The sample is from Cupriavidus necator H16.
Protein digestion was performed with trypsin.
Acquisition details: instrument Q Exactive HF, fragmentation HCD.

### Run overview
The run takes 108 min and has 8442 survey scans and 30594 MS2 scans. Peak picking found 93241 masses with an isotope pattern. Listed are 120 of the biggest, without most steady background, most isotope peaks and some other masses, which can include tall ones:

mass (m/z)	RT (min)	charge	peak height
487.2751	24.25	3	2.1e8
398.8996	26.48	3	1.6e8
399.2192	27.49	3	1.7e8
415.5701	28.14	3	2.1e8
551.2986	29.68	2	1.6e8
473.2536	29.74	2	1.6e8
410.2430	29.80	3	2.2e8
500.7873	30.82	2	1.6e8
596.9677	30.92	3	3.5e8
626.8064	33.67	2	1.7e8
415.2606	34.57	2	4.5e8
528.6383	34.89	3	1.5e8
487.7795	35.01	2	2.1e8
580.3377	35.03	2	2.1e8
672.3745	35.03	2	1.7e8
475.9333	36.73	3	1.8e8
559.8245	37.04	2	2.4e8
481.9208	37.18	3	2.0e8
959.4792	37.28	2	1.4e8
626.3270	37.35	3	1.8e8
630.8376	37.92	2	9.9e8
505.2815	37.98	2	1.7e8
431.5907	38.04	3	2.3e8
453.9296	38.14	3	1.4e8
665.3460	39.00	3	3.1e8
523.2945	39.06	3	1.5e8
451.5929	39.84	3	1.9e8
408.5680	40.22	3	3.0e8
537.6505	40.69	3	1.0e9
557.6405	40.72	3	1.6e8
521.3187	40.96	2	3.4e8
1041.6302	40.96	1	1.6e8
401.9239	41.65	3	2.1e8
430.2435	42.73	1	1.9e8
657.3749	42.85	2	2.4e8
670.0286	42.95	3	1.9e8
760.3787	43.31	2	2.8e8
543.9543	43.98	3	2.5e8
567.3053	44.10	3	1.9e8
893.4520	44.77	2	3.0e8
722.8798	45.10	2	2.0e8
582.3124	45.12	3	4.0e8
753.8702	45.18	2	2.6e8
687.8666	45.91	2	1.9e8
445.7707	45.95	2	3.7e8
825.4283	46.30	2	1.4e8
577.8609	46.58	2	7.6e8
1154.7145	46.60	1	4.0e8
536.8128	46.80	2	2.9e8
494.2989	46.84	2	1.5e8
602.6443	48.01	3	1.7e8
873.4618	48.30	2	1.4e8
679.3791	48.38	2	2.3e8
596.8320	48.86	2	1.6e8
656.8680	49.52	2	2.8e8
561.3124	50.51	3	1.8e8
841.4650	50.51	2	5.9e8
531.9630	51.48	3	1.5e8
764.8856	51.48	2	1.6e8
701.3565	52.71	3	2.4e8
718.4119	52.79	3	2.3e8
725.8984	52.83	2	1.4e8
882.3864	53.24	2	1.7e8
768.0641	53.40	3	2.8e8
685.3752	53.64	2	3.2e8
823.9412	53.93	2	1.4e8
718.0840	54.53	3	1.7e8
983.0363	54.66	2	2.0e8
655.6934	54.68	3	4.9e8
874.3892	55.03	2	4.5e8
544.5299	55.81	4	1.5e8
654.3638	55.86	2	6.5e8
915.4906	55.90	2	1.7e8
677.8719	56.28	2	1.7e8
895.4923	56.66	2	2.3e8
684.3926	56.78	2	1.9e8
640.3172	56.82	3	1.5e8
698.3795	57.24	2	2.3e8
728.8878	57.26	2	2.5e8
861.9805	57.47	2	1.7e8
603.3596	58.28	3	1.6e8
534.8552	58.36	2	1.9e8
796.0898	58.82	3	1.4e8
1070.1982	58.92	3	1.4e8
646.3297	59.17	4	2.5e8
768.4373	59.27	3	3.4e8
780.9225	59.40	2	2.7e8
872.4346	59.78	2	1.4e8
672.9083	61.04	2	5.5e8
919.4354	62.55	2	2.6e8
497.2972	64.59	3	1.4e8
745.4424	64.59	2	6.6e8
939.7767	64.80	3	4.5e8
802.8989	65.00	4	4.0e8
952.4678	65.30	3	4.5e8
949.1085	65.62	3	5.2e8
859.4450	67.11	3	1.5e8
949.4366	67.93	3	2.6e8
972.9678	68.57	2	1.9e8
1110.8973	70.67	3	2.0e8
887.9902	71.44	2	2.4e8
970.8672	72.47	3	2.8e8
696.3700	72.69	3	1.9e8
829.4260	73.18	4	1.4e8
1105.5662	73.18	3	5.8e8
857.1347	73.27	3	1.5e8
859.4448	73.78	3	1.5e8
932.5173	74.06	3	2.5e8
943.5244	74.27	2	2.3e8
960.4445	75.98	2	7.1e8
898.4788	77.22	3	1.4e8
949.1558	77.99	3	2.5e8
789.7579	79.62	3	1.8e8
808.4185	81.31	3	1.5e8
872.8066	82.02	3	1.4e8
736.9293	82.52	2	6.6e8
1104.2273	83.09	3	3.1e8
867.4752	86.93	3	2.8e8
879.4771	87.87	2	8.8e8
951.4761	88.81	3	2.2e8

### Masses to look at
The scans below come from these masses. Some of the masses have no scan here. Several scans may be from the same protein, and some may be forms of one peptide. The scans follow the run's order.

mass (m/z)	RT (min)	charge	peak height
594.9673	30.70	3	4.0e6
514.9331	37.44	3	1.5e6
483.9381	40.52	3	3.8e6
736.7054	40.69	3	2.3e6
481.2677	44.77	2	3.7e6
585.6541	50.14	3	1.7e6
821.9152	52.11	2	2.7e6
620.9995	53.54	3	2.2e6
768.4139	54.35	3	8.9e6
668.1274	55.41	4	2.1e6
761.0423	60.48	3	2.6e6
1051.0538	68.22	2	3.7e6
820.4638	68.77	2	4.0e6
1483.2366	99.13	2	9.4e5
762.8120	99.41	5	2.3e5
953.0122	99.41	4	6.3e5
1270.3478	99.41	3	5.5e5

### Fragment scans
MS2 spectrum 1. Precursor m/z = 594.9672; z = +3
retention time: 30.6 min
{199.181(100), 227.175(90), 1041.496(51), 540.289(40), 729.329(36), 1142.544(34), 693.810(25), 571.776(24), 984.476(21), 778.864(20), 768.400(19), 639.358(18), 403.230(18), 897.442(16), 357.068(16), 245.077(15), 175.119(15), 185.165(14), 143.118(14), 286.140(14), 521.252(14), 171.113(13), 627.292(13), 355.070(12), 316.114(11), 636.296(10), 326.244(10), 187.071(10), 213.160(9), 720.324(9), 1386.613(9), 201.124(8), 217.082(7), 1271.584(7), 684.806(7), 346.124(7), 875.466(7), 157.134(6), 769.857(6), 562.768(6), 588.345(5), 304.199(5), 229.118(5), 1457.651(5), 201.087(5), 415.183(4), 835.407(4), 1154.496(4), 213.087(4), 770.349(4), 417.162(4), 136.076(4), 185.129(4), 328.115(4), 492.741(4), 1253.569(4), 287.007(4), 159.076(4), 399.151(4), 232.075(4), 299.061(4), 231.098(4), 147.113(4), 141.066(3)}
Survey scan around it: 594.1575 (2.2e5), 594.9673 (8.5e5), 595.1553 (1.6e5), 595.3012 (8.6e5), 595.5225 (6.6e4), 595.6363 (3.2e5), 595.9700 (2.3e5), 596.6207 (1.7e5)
Peak annotations: 141.066 internal TG-H2O, 143.118 internal VA-CO, 159.076 internal TG, 171.113 internal VA, 175.119 y1, 185.165 internal LV-CO, 187.071 internal AD, 199.181 a2, 201.124 internal EV-CO, 213.087 internal ET-H2O, 213.160 internal LV, 217.082 internal SE, 227.175 b2, 229.118 internal EV, 231.098 internal ET, 245.077 internal DE, 286.140 internal VAD, 316.114 internal ADE, 326.244 b3, 328.115 internal DET-H2O, 346.124 internal DET, 403.230 y3, 415.183 internal VADE, 417.162 internal ADET, 492.741 y8++, 521.252 y9++, 540.289 y4, 562.768 y10-H2O++, 571.776 y10++, 627.292 y11-H2O++, 636.296 y11++, 639.358 y5, 684.806 y12-H2O++, 693.810 y12++, 720.324 y13-H2O++, 729.329 y13++, 768.400 y6, 769.857 y14-H2O++, 770.349 y14-NH3++, 778.864 y14++, 835.407 y15++, 897.442 y7, 984.476 y8, 1041.496 y9, 1142.544 y10, 1253.569 y11-H2O, 1271.584 y11, 1386.613 y12, 1457.651 y13
Top candidate: ILVADETGSEEVHVER, secure, 99%

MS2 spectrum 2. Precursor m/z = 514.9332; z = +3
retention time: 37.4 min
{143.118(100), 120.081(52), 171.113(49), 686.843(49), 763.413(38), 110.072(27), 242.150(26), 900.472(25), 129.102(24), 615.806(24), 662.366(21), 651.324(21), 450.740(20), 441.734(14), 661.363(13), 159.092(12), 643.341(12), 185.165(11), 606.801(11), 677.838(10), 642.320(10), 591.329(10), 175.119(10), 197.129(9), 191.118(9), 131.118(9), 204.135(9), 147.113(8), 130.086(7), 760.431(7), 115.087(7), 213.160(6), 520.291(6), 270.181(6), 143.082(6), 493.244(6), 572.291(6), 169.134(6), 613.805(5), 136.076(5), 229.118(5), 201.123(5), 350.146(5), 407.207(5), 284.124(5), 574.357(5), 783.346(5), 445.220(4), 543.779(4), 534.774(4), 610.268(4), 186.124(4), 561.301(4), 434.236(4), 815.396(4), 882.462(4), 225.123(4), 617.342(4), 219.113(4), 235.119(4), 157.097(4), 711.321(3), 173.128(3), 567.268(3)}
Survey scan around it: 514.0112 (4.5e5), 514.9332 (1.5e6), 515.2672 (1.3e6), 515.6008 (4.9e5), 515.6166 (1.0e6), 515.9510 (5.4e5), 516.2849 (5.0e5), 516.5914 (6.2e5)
Peak annotations: 110.072 Imm-H, 115.087 internal AA-CO, 143.082 internal AA, 143.118 a2, 159.092 Imm-W, 171.113 b2, 175.119 y1, 242.150 b3, 407.207 y3, 441.734 y8-H2O++, 450.740 y8++, 520.291 y4, 534.774 y9-H2O++, 543.779 y9++, 572.291 y10++, 591.329 y5, 606.801 y11-H2O++, 615.806 y11++, 642.320 y12-H2O++, 651.324 y12++, 662.366 y6, 677.838 y13-H2O++, 686.843 y13++, 763.413 y7, 882.462 y8-H2O, 900.472 y8
Top candidate: GLAASGWHTAALTMR, secure, 99%

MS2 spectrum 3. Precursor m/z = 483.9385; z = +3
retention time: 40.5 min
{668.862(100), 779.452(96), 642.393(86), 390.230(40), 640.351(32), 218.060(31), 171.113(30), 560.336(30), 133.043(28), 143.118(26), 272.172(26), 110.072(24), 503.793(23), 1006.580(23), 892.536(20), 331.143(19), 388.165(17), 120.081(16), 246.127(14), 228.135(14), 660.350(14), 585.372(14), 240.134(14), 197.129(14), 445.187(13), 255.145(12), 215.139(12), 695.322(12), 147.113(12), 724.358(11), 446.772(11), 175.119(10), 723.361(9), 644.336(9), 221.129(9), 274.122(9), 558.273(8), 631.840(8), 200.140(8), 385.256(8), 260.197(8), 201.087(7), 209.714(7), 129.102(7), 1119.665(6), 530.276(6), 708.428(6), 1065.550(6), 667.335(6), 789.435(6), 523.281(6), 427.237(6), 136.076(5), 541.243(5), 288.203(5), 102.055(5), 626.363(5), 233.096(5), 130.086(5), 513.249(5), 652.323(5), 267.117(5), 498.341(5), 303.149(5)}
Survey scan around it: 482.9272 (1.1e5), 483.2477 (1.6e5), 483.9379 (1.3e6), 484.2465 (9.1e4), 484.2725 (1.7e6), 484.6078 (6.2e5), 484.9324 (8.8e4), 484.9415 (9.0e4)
Peak annotations: 110.072 Imm-H, 133.043 Imm-C(cam), 143.118 a2, 171.113 b2, 175.119 y1, 200.140 internal LN-CO, 218.060 internal GC(cam), 228.135 internal LN, 246.127 internal C(cam)L-CO, 255.145 y2-NH3, 272.172 y2, 274.122 internal C(cam)L, 303.149 a3, 331.143 b3, 385.256 y3, 388.165 internal C(cam)LN, 390.230 y7++, 427.237 y11+++, 445.187 internal GC(cam)LN, 446.772 y8++, 498.341 y4, 503.793 y9++, 530.276 a5, 541.243 b5-NH3, 558.273 b5, 560.336 y10++, 585.372 y5, 631.840 y11-NH3++, 640.351 y11++, 642.393 y6, 660.350 y12-NH3++, 668.862 y12++, 779.452 y7, 892.536 y8, 1006.580 y9, 1065.550 b10, 1119.665 y10
Top candidate: LGC(cam)LNIHGSLLPR, secure, 99%

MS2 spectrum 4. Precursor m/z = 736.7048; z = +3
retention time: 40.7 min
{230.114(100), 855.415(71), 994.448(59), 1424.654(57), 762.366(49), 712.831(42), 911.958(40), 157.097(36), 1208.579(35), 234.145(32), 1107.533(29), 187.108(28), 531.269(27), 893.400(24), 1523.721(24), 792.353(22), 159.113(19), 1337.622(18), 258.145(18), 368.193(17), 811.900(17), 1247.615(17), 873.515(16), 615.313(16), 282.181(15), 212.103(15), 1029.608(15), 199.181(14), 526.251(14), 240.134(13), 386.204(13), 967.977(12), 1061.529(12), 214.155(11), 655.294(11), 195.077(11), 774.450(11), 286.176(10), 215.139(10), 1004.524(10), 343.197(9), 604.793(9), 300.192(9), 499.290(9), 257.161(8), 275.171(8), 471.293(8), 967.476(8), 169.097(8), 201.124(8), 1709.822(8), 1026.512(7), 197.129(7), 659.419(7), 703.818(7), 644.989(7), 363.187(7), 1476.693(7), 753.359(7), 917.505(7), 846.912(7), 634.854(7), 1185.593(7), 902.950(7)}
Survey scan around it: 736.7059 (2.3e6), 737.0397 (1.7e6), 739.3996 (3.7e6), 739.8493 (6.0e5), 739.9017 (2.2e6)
Peak annotations: 157.097 b2, 159.113 internal SV-CO, 169.097 internal SV-H2O, 187.108 internal SV, 197.129 internal TI-H2O, 201.124 internal VT, 212.103 internal TQ-H2O, 215.139 internal TI, 230.114 internal TQ, 234.145 y2, 240.134 b3-H2O, 258.145 b3, 282.181 internal ISV-H2O, 286.176 internal SVV, 300.192 internal ISV, 343.197 internal TQI, 363.187 y3, 368.193 b4-H2O, 386.204 b4, 471.293 a5, 499.290 b5, 526.251 y4, 604.793 y10++, 655.294 y5, 712.831 y12++, 753.359 y13-H2O++, 762.366 y13++, 792.353 y6, 811.900 y14++, 855.415 y15++, 893.400 y7, 902.950 y16-H2O++, 911.958 y16++, 967.476 y17-NH3++, 967.977 y17-NH3++ iso1, 994.448 y8, 1026.512 y18++, 1107.533 y9, 1208.579 y10, 1337.622 y11, 1424.654 y12, 1523.721 y13, 1709.822 y15
Top candidate: GVTQISVVSETITTHEYESK, secure, 99%

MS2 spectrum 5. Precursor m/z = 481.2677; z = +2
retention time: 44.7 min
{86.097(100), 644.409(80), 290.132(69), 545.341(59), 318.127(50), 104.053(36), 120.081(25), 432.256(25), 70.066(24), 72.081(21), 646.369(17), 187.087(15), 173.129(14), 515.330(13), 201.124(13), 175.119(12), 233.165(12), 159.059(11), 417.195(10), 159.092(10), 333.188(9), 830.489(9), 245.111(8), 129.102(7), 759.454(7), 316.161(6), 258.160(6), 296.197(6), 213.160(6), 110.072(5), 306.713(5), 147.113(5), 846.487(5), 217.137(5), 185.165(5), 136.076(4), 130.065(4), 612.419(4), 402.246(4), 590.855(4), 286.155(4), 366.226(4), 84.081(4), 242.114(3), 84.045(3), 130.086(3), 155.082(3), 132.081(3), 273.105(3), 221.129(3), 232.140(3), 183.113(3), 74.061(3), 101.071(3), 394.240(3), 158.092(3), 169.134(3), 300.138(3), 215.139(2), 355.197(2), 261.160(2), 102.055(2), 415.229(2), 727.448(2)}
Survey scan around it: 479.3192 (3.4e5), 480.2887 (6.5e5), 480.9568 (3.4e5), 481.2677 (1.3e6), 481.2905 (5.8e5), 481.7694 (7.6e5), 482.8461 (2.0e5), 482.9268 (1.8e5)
Peak annotations: 72.081 Imm-V, 74.061 Imm-T, 86.097 Imm-L/I, 104.053 Imm-M, 158.092 y1-NH3, 159.092 Imm-W, 173.129 internal VT-CO, 175.119 y1, 183.113 internal VT-H2O, 185.165 internal VI-CO, 201.124 internal VT, 213.160 internal VI, 232.140 y2, 258.160 internal WV-CO, 286.155 internal WV, 290.132 a2, 316.161 y3-NH3, 318.127 b2, 333.188 y3, 415.229 y4-NH3, 417.195 b3, 432.256 y4, 545.341 y5, 644.409 y6, 830.489 y7
Top candidate: MWVIVTGR, secure, 99%

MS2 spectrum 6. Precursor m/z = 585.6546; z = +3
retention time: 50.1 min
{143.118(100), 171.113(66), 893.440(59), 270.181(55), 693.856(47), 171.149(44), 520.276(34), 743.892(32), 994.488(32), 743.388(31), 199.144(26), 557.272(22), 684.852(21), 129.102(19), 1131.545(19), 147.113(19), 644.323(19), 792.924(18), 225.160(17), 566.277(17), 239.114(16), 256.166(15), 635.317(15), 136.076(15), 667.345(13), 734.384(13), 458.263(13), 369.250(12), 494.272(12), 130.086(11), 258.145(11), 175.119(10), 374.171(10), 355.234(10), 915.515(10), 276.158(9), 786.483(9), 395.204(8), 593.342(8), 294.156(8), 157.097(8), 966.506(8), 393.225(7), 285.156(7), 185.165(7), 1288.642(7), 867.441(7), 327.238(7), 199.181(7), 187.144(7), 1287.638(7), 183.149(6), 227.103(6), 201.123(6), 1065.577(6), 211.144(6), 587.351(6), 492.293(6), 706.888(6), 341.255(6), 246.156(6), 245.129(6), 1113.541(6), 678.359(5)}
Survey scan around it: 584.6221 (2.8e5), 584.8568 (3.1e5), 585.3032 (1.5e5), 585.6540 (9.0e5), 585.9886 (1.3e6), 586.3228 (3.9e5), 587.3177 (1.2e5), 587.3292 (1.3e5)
Peak annotations: 129.102 y1-H2O, 130.086 y1-NH3, 143.118 a2, 147.113 y1, 157.097 internal VG, 171.113 b2, 171.149 internal VV-CO, 199.144 internal VV, 227.103 internal PE, 239.114 internal HT, 245.129 internal FP, 256.166 internal VVG, 258.145 y2-H2O, 270.181 b3, 276.158 y2, 294.156 internal GVH, 341.255 a4, 355.234 internal VVVG, 369.250 b4, 374.171 internal PEF, 393.225 internal VGVH, 395.204 internal GVHT, 520.276 y4, 557.272 y9-H2O++, 566.277 y9++, 635.317 y11-H2O++, 644.323 y11++, 667.345 y5, 684.852 y12-H2O++, 693.856 y12++, 734.384 y13-H2O++, 743.388 y13++, 743.892 y13++ iso1, 792.924 y14++, 893.440 y7, 994.488 y8, 1113.541 y9-H2O, 1131.545 y9, 1287.638 y11, 1288.642 y11 iso1
Top candidate: GLVVVGVHTPEFPFEK, secure, 99%

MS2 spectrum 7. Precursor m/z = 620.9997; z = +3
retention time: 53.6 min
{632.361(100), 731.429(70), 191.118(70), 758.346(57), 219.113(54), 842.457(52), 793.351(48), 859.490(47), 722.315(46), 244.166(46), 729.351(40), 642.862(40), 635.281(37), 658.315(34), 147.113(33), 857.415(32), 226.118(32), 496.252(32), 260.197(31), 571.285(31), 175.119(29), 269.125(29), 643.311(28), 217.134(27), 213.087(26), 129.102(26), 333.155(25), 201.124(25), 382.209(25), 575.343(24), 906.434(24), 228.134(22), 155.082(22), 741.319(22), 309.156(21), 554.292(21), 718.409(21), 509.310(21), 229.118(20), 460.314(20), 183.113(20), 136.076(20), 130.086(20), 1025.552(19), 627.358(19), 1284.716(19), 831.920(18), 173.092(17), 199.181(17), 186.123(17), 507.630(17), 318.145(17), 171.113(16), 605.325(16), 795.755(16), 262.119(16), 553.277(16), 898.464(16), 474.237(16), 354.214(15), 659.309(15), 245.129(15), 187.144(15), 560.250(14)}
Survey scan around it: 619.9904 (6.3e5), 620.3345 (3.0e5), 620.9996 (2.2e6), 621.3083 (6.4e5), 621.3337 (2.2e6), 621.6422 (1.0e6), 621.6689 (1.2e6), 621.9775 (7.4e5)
Peak annotations: 129.102 y1-H2O, 130.086 y1-NH3, 147.113 y1, 191.118 a2, 219.113 b2, 226.118 internal PGA, 260.197 y2, 333.155 b3, 460.314 y4, 554.292 internal PGATVQ, 560.250 b5-NH3, 571.285 internal PFPGAT, 575.343 y5, 632.361 y6, 642.862 y13++, 731.429 y7, 842.457 y8-NH3, 859.490 y8, 1284.716 y13
Top candidate: AFNPFPGATVQVGDTVIK, secure, 99%

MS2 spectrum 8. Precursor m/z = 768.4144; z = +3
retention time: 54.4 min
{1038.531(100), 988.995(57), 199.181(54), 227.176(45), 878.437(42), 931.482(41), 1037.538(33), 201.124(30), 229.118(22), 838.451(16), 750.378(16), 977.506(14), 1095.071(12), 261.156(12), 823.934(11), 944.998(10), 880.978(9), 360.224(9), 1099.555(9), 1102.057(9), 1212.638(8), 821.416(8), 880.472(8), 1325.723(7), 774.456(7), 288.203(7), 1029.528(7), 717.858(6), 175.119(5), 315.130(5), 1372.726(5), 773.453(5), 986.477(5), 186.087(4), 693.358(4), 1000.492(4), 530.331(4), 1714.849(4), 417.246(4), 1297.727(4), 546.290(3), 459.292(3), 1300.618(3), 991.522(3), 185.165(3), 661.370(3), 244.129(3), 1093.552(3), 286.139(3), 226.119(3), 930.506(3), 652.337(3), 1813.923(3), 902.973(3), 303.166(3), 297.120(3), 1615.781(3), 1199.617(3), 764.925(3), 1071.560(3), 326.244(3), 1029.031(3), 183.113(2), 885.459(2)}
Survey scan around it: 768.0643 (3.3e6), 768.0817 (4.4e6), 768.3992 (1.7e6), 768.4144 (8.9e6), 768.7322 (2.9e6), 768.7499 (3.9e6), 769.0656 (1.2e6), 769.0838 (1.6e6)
Peak annotations: 175.119 y1, 186.087 internal AGG, 199.181 a2, 226.119 internal PAG, 227.176 b2, 288.203 y2, 326.244 b3, 417.246 y3, 546.290 y4, 693.358 y5, 750.378 y6, 821.416 y7, 838.451 y16++, 878.437 y8, 902.973 y17++, 930.506 b8, 931.482 y18++, 977.506 y9, 988.995 y19++, 1029.528 y20-H2O++, 1038.531 y20++, 1095.071 y21++, 1212.638 b12, 1297.727 a13, 1325.723 b13, 1372.726 y14
Top candidate: LLVDGEFRPAGGIVGAGFEELR via the M+1 peak, secure, 99%

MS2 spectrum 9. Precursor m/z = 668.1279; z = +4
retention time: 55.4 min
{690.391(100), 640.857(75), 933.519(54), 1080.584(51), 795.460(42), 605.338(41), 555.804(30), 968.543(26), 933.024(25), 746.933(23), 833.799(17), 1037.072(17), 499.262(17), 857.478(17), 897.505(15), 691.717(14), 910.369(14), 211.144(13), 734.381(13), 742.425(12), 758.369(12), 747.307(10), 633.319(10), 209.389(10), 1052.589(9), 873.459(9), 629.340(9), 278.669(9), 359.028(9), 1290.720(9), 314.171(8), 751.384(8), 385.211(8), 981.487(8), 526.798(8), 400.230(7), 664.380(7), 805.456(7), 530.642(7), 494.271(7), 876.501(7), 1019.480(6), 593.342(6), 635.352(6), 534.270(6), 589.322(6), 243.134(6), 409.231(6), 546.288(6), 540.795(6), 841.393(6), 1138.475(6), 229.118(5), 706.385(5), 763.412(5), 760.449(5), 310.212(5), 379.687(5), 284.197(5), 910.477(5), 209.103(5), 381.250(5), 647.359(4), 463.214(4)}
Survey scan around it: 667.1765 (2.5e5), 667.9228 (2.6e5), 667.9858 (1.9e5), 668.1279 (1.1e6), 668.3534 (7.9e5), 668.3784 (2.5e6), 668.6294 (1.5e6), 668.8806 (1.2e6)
Peak annotations: 209.103 internal HA, 211.144 internal PI, 243.134 internal LE, 278.669 y5++, 284.197 b3, 310.212 internal PIV, 314.171 internal ALE, 381.250 internal PIVA, 400.230 y4, 499.262 y9++, 530.642 y15+++, 540.795 b11++, 555.804 y10++, 589.322 b12++, 605.338 y11++, 640.857 y12++, 690.391 y13++, 691.717 y20+++, 746.933 y14++, 751.384 y7-NH3, 795.460 y15++, 805.456 b8, 833.799 y24+++, 857.478 y25+++, 876.501 b9, 897.505 y17++, 933.024 y18++, 933.519 b10, 968.543 y19++, 1037.072 y20++, 1052.589 a11, 1080.584 b11, 1290.720 b13
Top candidate: VALEAIHAAGFPIVAVLTQPDRPAGR, secure, 99%

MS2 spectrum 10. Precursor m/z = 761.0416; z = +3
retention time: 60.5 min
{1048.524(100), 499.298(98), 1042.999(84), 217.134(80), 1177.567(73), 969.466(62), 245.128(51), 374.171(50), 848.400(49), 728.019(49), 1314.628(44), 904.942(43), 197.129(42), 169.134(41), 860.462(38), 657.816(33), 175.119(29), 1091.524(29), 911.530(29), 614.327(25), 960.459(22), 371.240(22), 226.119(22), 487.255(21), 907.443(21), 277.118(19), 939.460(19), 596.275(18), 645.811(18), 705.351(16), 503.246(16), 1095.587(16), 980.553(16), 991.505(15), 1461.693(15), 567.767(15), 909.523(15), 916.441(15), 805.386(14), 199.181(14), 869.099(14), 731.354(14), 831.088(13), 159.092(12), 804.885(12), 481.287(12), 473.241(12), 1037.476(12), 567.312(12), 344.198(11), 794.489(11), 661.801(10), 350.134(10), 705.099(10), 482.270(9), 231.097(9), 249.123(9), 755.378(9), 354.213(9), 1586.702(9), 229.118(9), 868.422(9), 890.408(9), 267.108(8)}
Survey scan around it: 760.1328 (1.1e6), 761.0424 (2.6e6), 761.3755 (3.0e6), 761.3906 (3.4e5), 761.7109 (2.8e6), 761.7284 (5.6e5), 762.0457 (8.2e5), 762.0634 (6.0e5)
Peak annotations: 169.134 a2, 175.119 y1, 197.129 b2, 217.134 internal PF-CO, 226.119 internal QP, 245.128 internal PF, 249.123 internal FE-CO, 267.108 internal HE, 277.118 internal FE, 344.198 b3, 354.213 y3-NH3, 371.240 y3, 374.171 internal PFE, 473.241 b4, 481.287 y4-H2O, 482.270 y4-NH3, 487.255 y8-H2O++, 499.298 y4, 614.327 y5, 645.811 b11++, 657.816 y11++, 728.019 y18+++, 731.354 y12++, 804.885 y13++, 805.386 y13++ iso1, 848.400 y14++, 860.462 y7, 904.942 y15++, 960.459 y16-H2O++, 969.466 y16++, 991.505 y8, 1042.999 y17++, 1048.524 y9, 1091.524 y18++, 1177.567 y10, 1314.628 y11, 1461.693 y12
Top candidate: VPFELSFFHEGMVFDQPVR, secure, 99%

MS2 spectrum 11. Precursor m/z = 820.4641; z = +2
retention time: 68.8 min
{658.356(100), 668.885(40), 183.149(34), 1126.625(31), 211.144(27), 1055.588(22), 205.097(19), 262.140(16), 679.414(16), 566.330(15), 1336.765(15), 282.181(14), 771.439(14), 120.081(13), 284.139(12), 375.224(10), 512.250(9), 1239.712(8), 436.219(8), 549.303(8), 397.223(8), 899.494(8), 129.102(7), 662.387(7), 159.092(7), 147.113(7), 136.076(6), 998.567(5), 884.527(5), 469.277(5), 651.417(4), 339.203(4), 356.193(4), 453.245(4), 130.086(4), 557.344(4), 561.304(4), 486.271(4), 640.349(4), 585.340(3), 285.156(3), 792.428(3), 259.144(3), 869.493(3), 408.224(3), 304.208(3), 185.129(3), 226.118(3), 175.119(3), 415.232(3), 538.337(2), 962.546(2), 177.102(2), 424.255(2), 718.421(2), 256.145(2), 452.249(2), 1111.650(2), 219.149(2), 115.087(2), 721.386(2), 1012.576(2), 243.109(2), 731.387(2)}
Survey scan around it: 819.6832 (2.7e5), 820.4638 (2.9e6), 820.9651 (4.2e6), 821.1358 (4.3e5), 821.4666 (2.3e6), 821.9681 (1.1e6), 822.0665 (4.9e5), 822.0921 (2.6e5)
Peak annotations: none made
Top candidate: none found

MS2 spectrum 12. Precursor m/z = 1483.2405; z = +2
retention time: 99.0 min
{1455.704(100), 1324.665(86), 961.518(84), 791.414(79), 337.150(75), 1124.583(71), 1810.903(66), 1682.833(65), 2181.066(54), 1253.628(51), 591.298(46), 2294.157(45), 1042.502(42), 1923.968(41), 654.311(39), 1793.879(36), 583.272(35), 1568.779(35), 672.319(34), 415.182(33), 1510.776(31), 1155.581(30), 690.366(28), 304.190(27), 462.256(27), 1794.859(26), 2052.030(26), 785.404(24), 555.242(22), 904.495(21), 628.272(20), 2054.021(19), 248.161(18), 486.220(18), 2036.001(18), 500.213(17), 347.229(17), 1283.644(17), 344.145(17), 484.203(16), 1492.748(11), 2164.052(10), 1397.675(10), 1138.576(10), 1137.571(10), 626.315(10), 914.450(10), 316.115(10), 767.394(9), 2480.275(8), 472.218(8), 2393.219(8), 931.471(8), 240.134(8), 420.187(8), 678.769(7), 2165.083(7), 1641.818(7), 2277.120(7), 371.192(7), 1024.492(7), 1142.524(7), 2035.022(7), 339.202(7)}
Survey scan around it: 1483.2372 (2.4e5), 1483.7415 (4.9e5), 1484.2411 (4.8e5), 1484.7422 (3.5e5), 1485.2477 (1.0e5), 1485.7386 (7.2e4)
Peak annotations: none made
Top candidate: none found

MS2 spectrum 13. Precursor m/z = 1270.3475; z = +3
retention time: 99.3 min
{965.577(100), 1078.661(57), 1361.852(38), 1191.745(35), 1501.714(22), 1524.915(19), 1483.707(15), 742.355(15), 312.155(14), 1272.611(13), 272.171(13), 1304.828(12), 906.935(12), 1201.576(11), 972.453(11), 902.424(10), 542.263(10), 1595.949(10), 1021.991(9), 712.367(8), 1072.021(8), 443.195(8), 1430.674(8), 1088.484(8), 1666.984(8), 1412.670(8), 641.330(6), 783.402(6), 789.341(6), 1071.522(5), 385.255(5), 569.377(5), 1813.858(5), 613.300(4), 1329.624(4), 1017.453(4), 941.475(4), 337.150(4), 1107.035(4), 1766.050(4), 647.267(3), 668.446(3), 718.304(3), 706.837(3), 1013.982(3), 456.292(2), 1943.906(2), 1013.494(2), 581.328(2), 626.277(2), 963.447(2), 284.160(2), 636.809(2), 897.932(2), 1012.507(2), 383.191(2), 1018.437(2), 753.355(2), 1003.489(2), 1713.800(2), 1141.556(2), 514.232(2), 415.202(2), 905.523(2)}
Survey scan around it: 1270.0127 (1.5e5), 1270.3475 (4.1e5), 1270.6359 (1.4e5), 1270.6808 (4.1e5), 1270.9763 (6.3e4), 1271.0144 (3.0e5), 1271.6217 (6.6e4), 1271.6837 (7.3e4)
Peak annotations: 272.171 y2, 312.155 internal PDV, 383.191 internal APDV, 385.255 y3, 443.195 internal PDVM, 456.292 y4, 542.263 internal PDVMV, 569.377 y5, 581.328 internal PAEVLA, 641.330 internal PDVMVV, 647.267 b6, 668.446 y6, 718.304 b7, 789.341 b8, 902.424 b9, 965.577 y9, 1017.453 b10, 1078.661 y10, 1088.484 b11, 1191.745 y11, 1201.576 b12, 1272.611 b13, 1304.828 y12, 1329.624 b14, 1361.852 y13, 1412.670 b15-H2O, 1430.674 b15, 1483.707 b16-H2O, 1501.714 b16, 1524.915 y14, 1595.949 y15, 1666.984 y16, 1713.800 b18, 1766.050 y17, 1943.906 b20
Top candidate: YPEDAAAAIDALAGTAPDVMVVAAYGLILPAEVLALPR via the M+1 peak, favoured, 75%; or PYEDAAAAIDALAGTAPDVMVVAAYGLILPAEVLALPR via the M+1 peak, outside chance, 20%
These differ by one swap of neighbours.

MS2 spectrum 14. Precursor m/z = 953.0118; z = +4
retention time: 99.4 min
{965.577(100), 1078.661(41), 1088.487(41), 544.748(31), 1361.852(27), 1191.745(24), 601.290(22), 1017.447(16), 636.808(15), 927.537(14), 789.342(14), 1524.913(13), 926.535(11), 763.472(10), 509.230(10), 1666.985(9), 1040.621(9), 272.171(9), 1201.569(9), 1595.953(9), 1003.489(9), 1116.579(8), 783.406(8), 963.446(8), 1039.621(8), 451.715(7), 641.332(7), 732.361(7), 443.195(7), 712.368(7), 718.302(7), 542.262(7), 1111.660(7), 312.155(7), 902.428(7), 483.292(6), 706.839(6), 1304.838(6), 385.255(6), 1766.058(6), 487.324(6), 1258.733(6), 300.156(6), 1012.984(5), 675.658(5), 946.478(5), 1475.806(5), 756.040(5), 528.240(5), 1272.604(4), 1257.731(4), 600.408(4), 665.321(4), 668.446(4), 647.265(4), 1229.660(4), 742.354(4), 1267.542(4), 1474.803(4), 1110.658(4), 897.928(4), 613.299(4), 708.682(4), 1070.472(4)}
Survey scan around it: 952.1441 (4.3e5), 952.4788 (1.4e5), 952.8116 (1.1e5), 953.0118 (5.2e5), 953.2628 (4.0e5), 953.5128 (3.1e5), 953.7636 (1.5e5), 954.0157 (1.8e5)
Peak annotations: 272.171 y2, 300.156 internal AID, 312.155 internal PDV, 385.255 y3, 443.195 internal PDVM, 483.292 y9++, 542.262 internal PDVMV, 641.332 internal PDVMVV, 647.265 b6, 668.446 y6, 718.302 b7, 789.342 b8, 902.428 b9, 965.577 y9, 1017.447 b10, 1070.472 b11-H2O, 1078.661 y10, 1088.487 b11, 1191.745 y11, 1201.569 b12, 1272.604 b13, 1304.838 y12, 1361.852 y13, 1524.913 y14, 1595.953 y15, 1666.985 y16, 1766.058 y17
Top candidate: YPEDAAAAIDALAGTAPDVMVVAAYGLILPAEVLALPR via the M+1 peak, secure, 98%

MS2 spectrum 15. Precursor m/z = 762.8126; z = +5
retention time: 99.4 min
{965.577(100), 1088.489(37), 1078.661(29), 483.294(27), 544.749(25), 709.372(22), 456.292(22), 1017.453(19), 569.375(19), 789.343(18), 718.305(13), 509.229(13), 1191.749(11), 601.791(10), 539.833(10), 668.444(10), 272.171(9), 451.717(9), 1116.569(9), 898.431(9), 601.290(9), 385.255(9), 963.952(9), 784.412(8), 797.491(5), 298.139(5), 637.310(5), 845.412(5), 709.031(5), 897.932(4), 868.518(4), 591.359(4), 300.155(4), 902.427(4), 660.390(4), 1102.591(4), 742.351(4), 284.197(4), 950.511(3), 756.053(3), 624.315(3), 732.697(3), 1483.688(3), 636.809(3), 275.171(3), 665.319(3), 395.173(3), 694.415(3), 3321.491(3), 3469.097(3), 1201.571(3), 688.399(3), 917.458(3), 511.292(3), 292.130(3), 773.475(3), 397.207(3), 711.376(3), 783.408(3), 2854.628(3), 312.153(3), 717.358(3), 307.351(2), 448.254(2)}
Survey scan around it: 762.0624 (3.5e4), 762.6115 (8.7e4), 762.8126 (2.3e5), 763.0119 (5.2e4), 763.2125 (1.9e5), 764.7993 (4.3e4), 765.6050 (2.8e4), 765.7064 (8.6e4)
Peak annotations: 272.171 y2, 284.197 internal GLI, 292.130 internal AYG, 298.139 internal PAE, 300.155 internal AID, 312.153 internal PDV, 385.255 y3, 397.207 internal PAEV, 456.292 y4, 483.294 y9++, 539.833 y10++, 569.375 y5, 668.444 y6, 718.305 b7, 789.343 b8, 797.491 y7, 868.518 y8, 902.427 b9, 965.577 y9, 1017.453 b10, 1078.661 y10, 1088.489 b11, 1191.749 y11, 1201.571 b12
Top candidate: YPEDAAAAIDALAGTAPDVMVVAAYGLILPAEVLALPR via the M+2 peak, probable, 90%

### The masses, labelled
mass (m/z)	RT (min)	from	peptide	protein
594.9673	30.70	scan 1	ILVADETGSEEVHVER	DUF2314 domain-containing protein (Q0K5V5)
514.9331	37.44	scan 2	GLAASGWHTAALTMR	MaoC family dehydratase (Q0K0C2)
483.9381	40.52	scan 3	LGC(cam)LNIHGSLLPR	fmt
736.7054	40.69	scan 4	GVTQISVVSETITTHEYESK	ABC-type sugar transporter, periplasmic component (Q0K8T5)
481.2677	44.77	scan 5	MWVIVTGR	DUF2314 domain-containing protein (Q0K5V5)
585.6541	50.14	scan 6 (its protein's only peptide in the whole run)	GLVVVGVHTPEFPFEK	Thiol-disulfide isomerase and thioredoxins (Q0KAU5) (rests on one peptide)
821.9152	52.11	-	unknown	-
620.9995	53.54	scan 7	AFNPFPGATVQVGDTVIK	fmt
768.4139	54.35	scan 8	LLVDGEFRPAGGIVGAGFEELR via the M+1 peak	MaoC family dehydratase (Q0K0C2)
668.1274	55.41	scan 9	VALEAIHAAGFPIVAVLTQPDRPAGR	fmt
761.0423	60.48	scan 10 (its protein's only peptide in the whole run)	VPFELSFFHEGMVFDQPVR	opgG (rests on one peptide)
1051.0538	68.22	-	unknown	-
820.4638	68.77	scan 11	unknown	-
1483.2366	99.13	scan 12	unknown	-
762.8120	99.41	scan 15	YPEDAAAAIDALAGTAPDVMVVAAYGLILPAEVLALPR via the M+2 peak	fmt
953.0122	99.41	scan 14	YPEDAAAAIDALAGTAPDVMVVAAYGLILPAEVLALPR via the M+1 peak	fmt
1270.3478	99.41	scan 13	YPEDAAAAIDALAGTAPDVMVVAAYGLILPAEVLALPR via the M+1 peak (uncertain)	fmt, if the peptide is right

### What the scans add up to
- Scans 1 and 5: 2 peptides of DUF2314 domain-containing protein (H16_A3557, Q0K5V5). These scans cover residues 52-75 of its 118 residues.
- Scans 2 and 8: 2 peptides of MaoC family dehydratase (H16_A1714, Q0K0C2). These scans cover residues 53-89 of its 157 residues.
- Scans 3, 7, 9, 14 and 15: 4 peptides of Methionyl-tRNA formyltransferase (fmt, Q0K5G6). These scans cover residues 20-45, 78-128 and 242-259 of its 337 residues. Scan 13 may belong here too.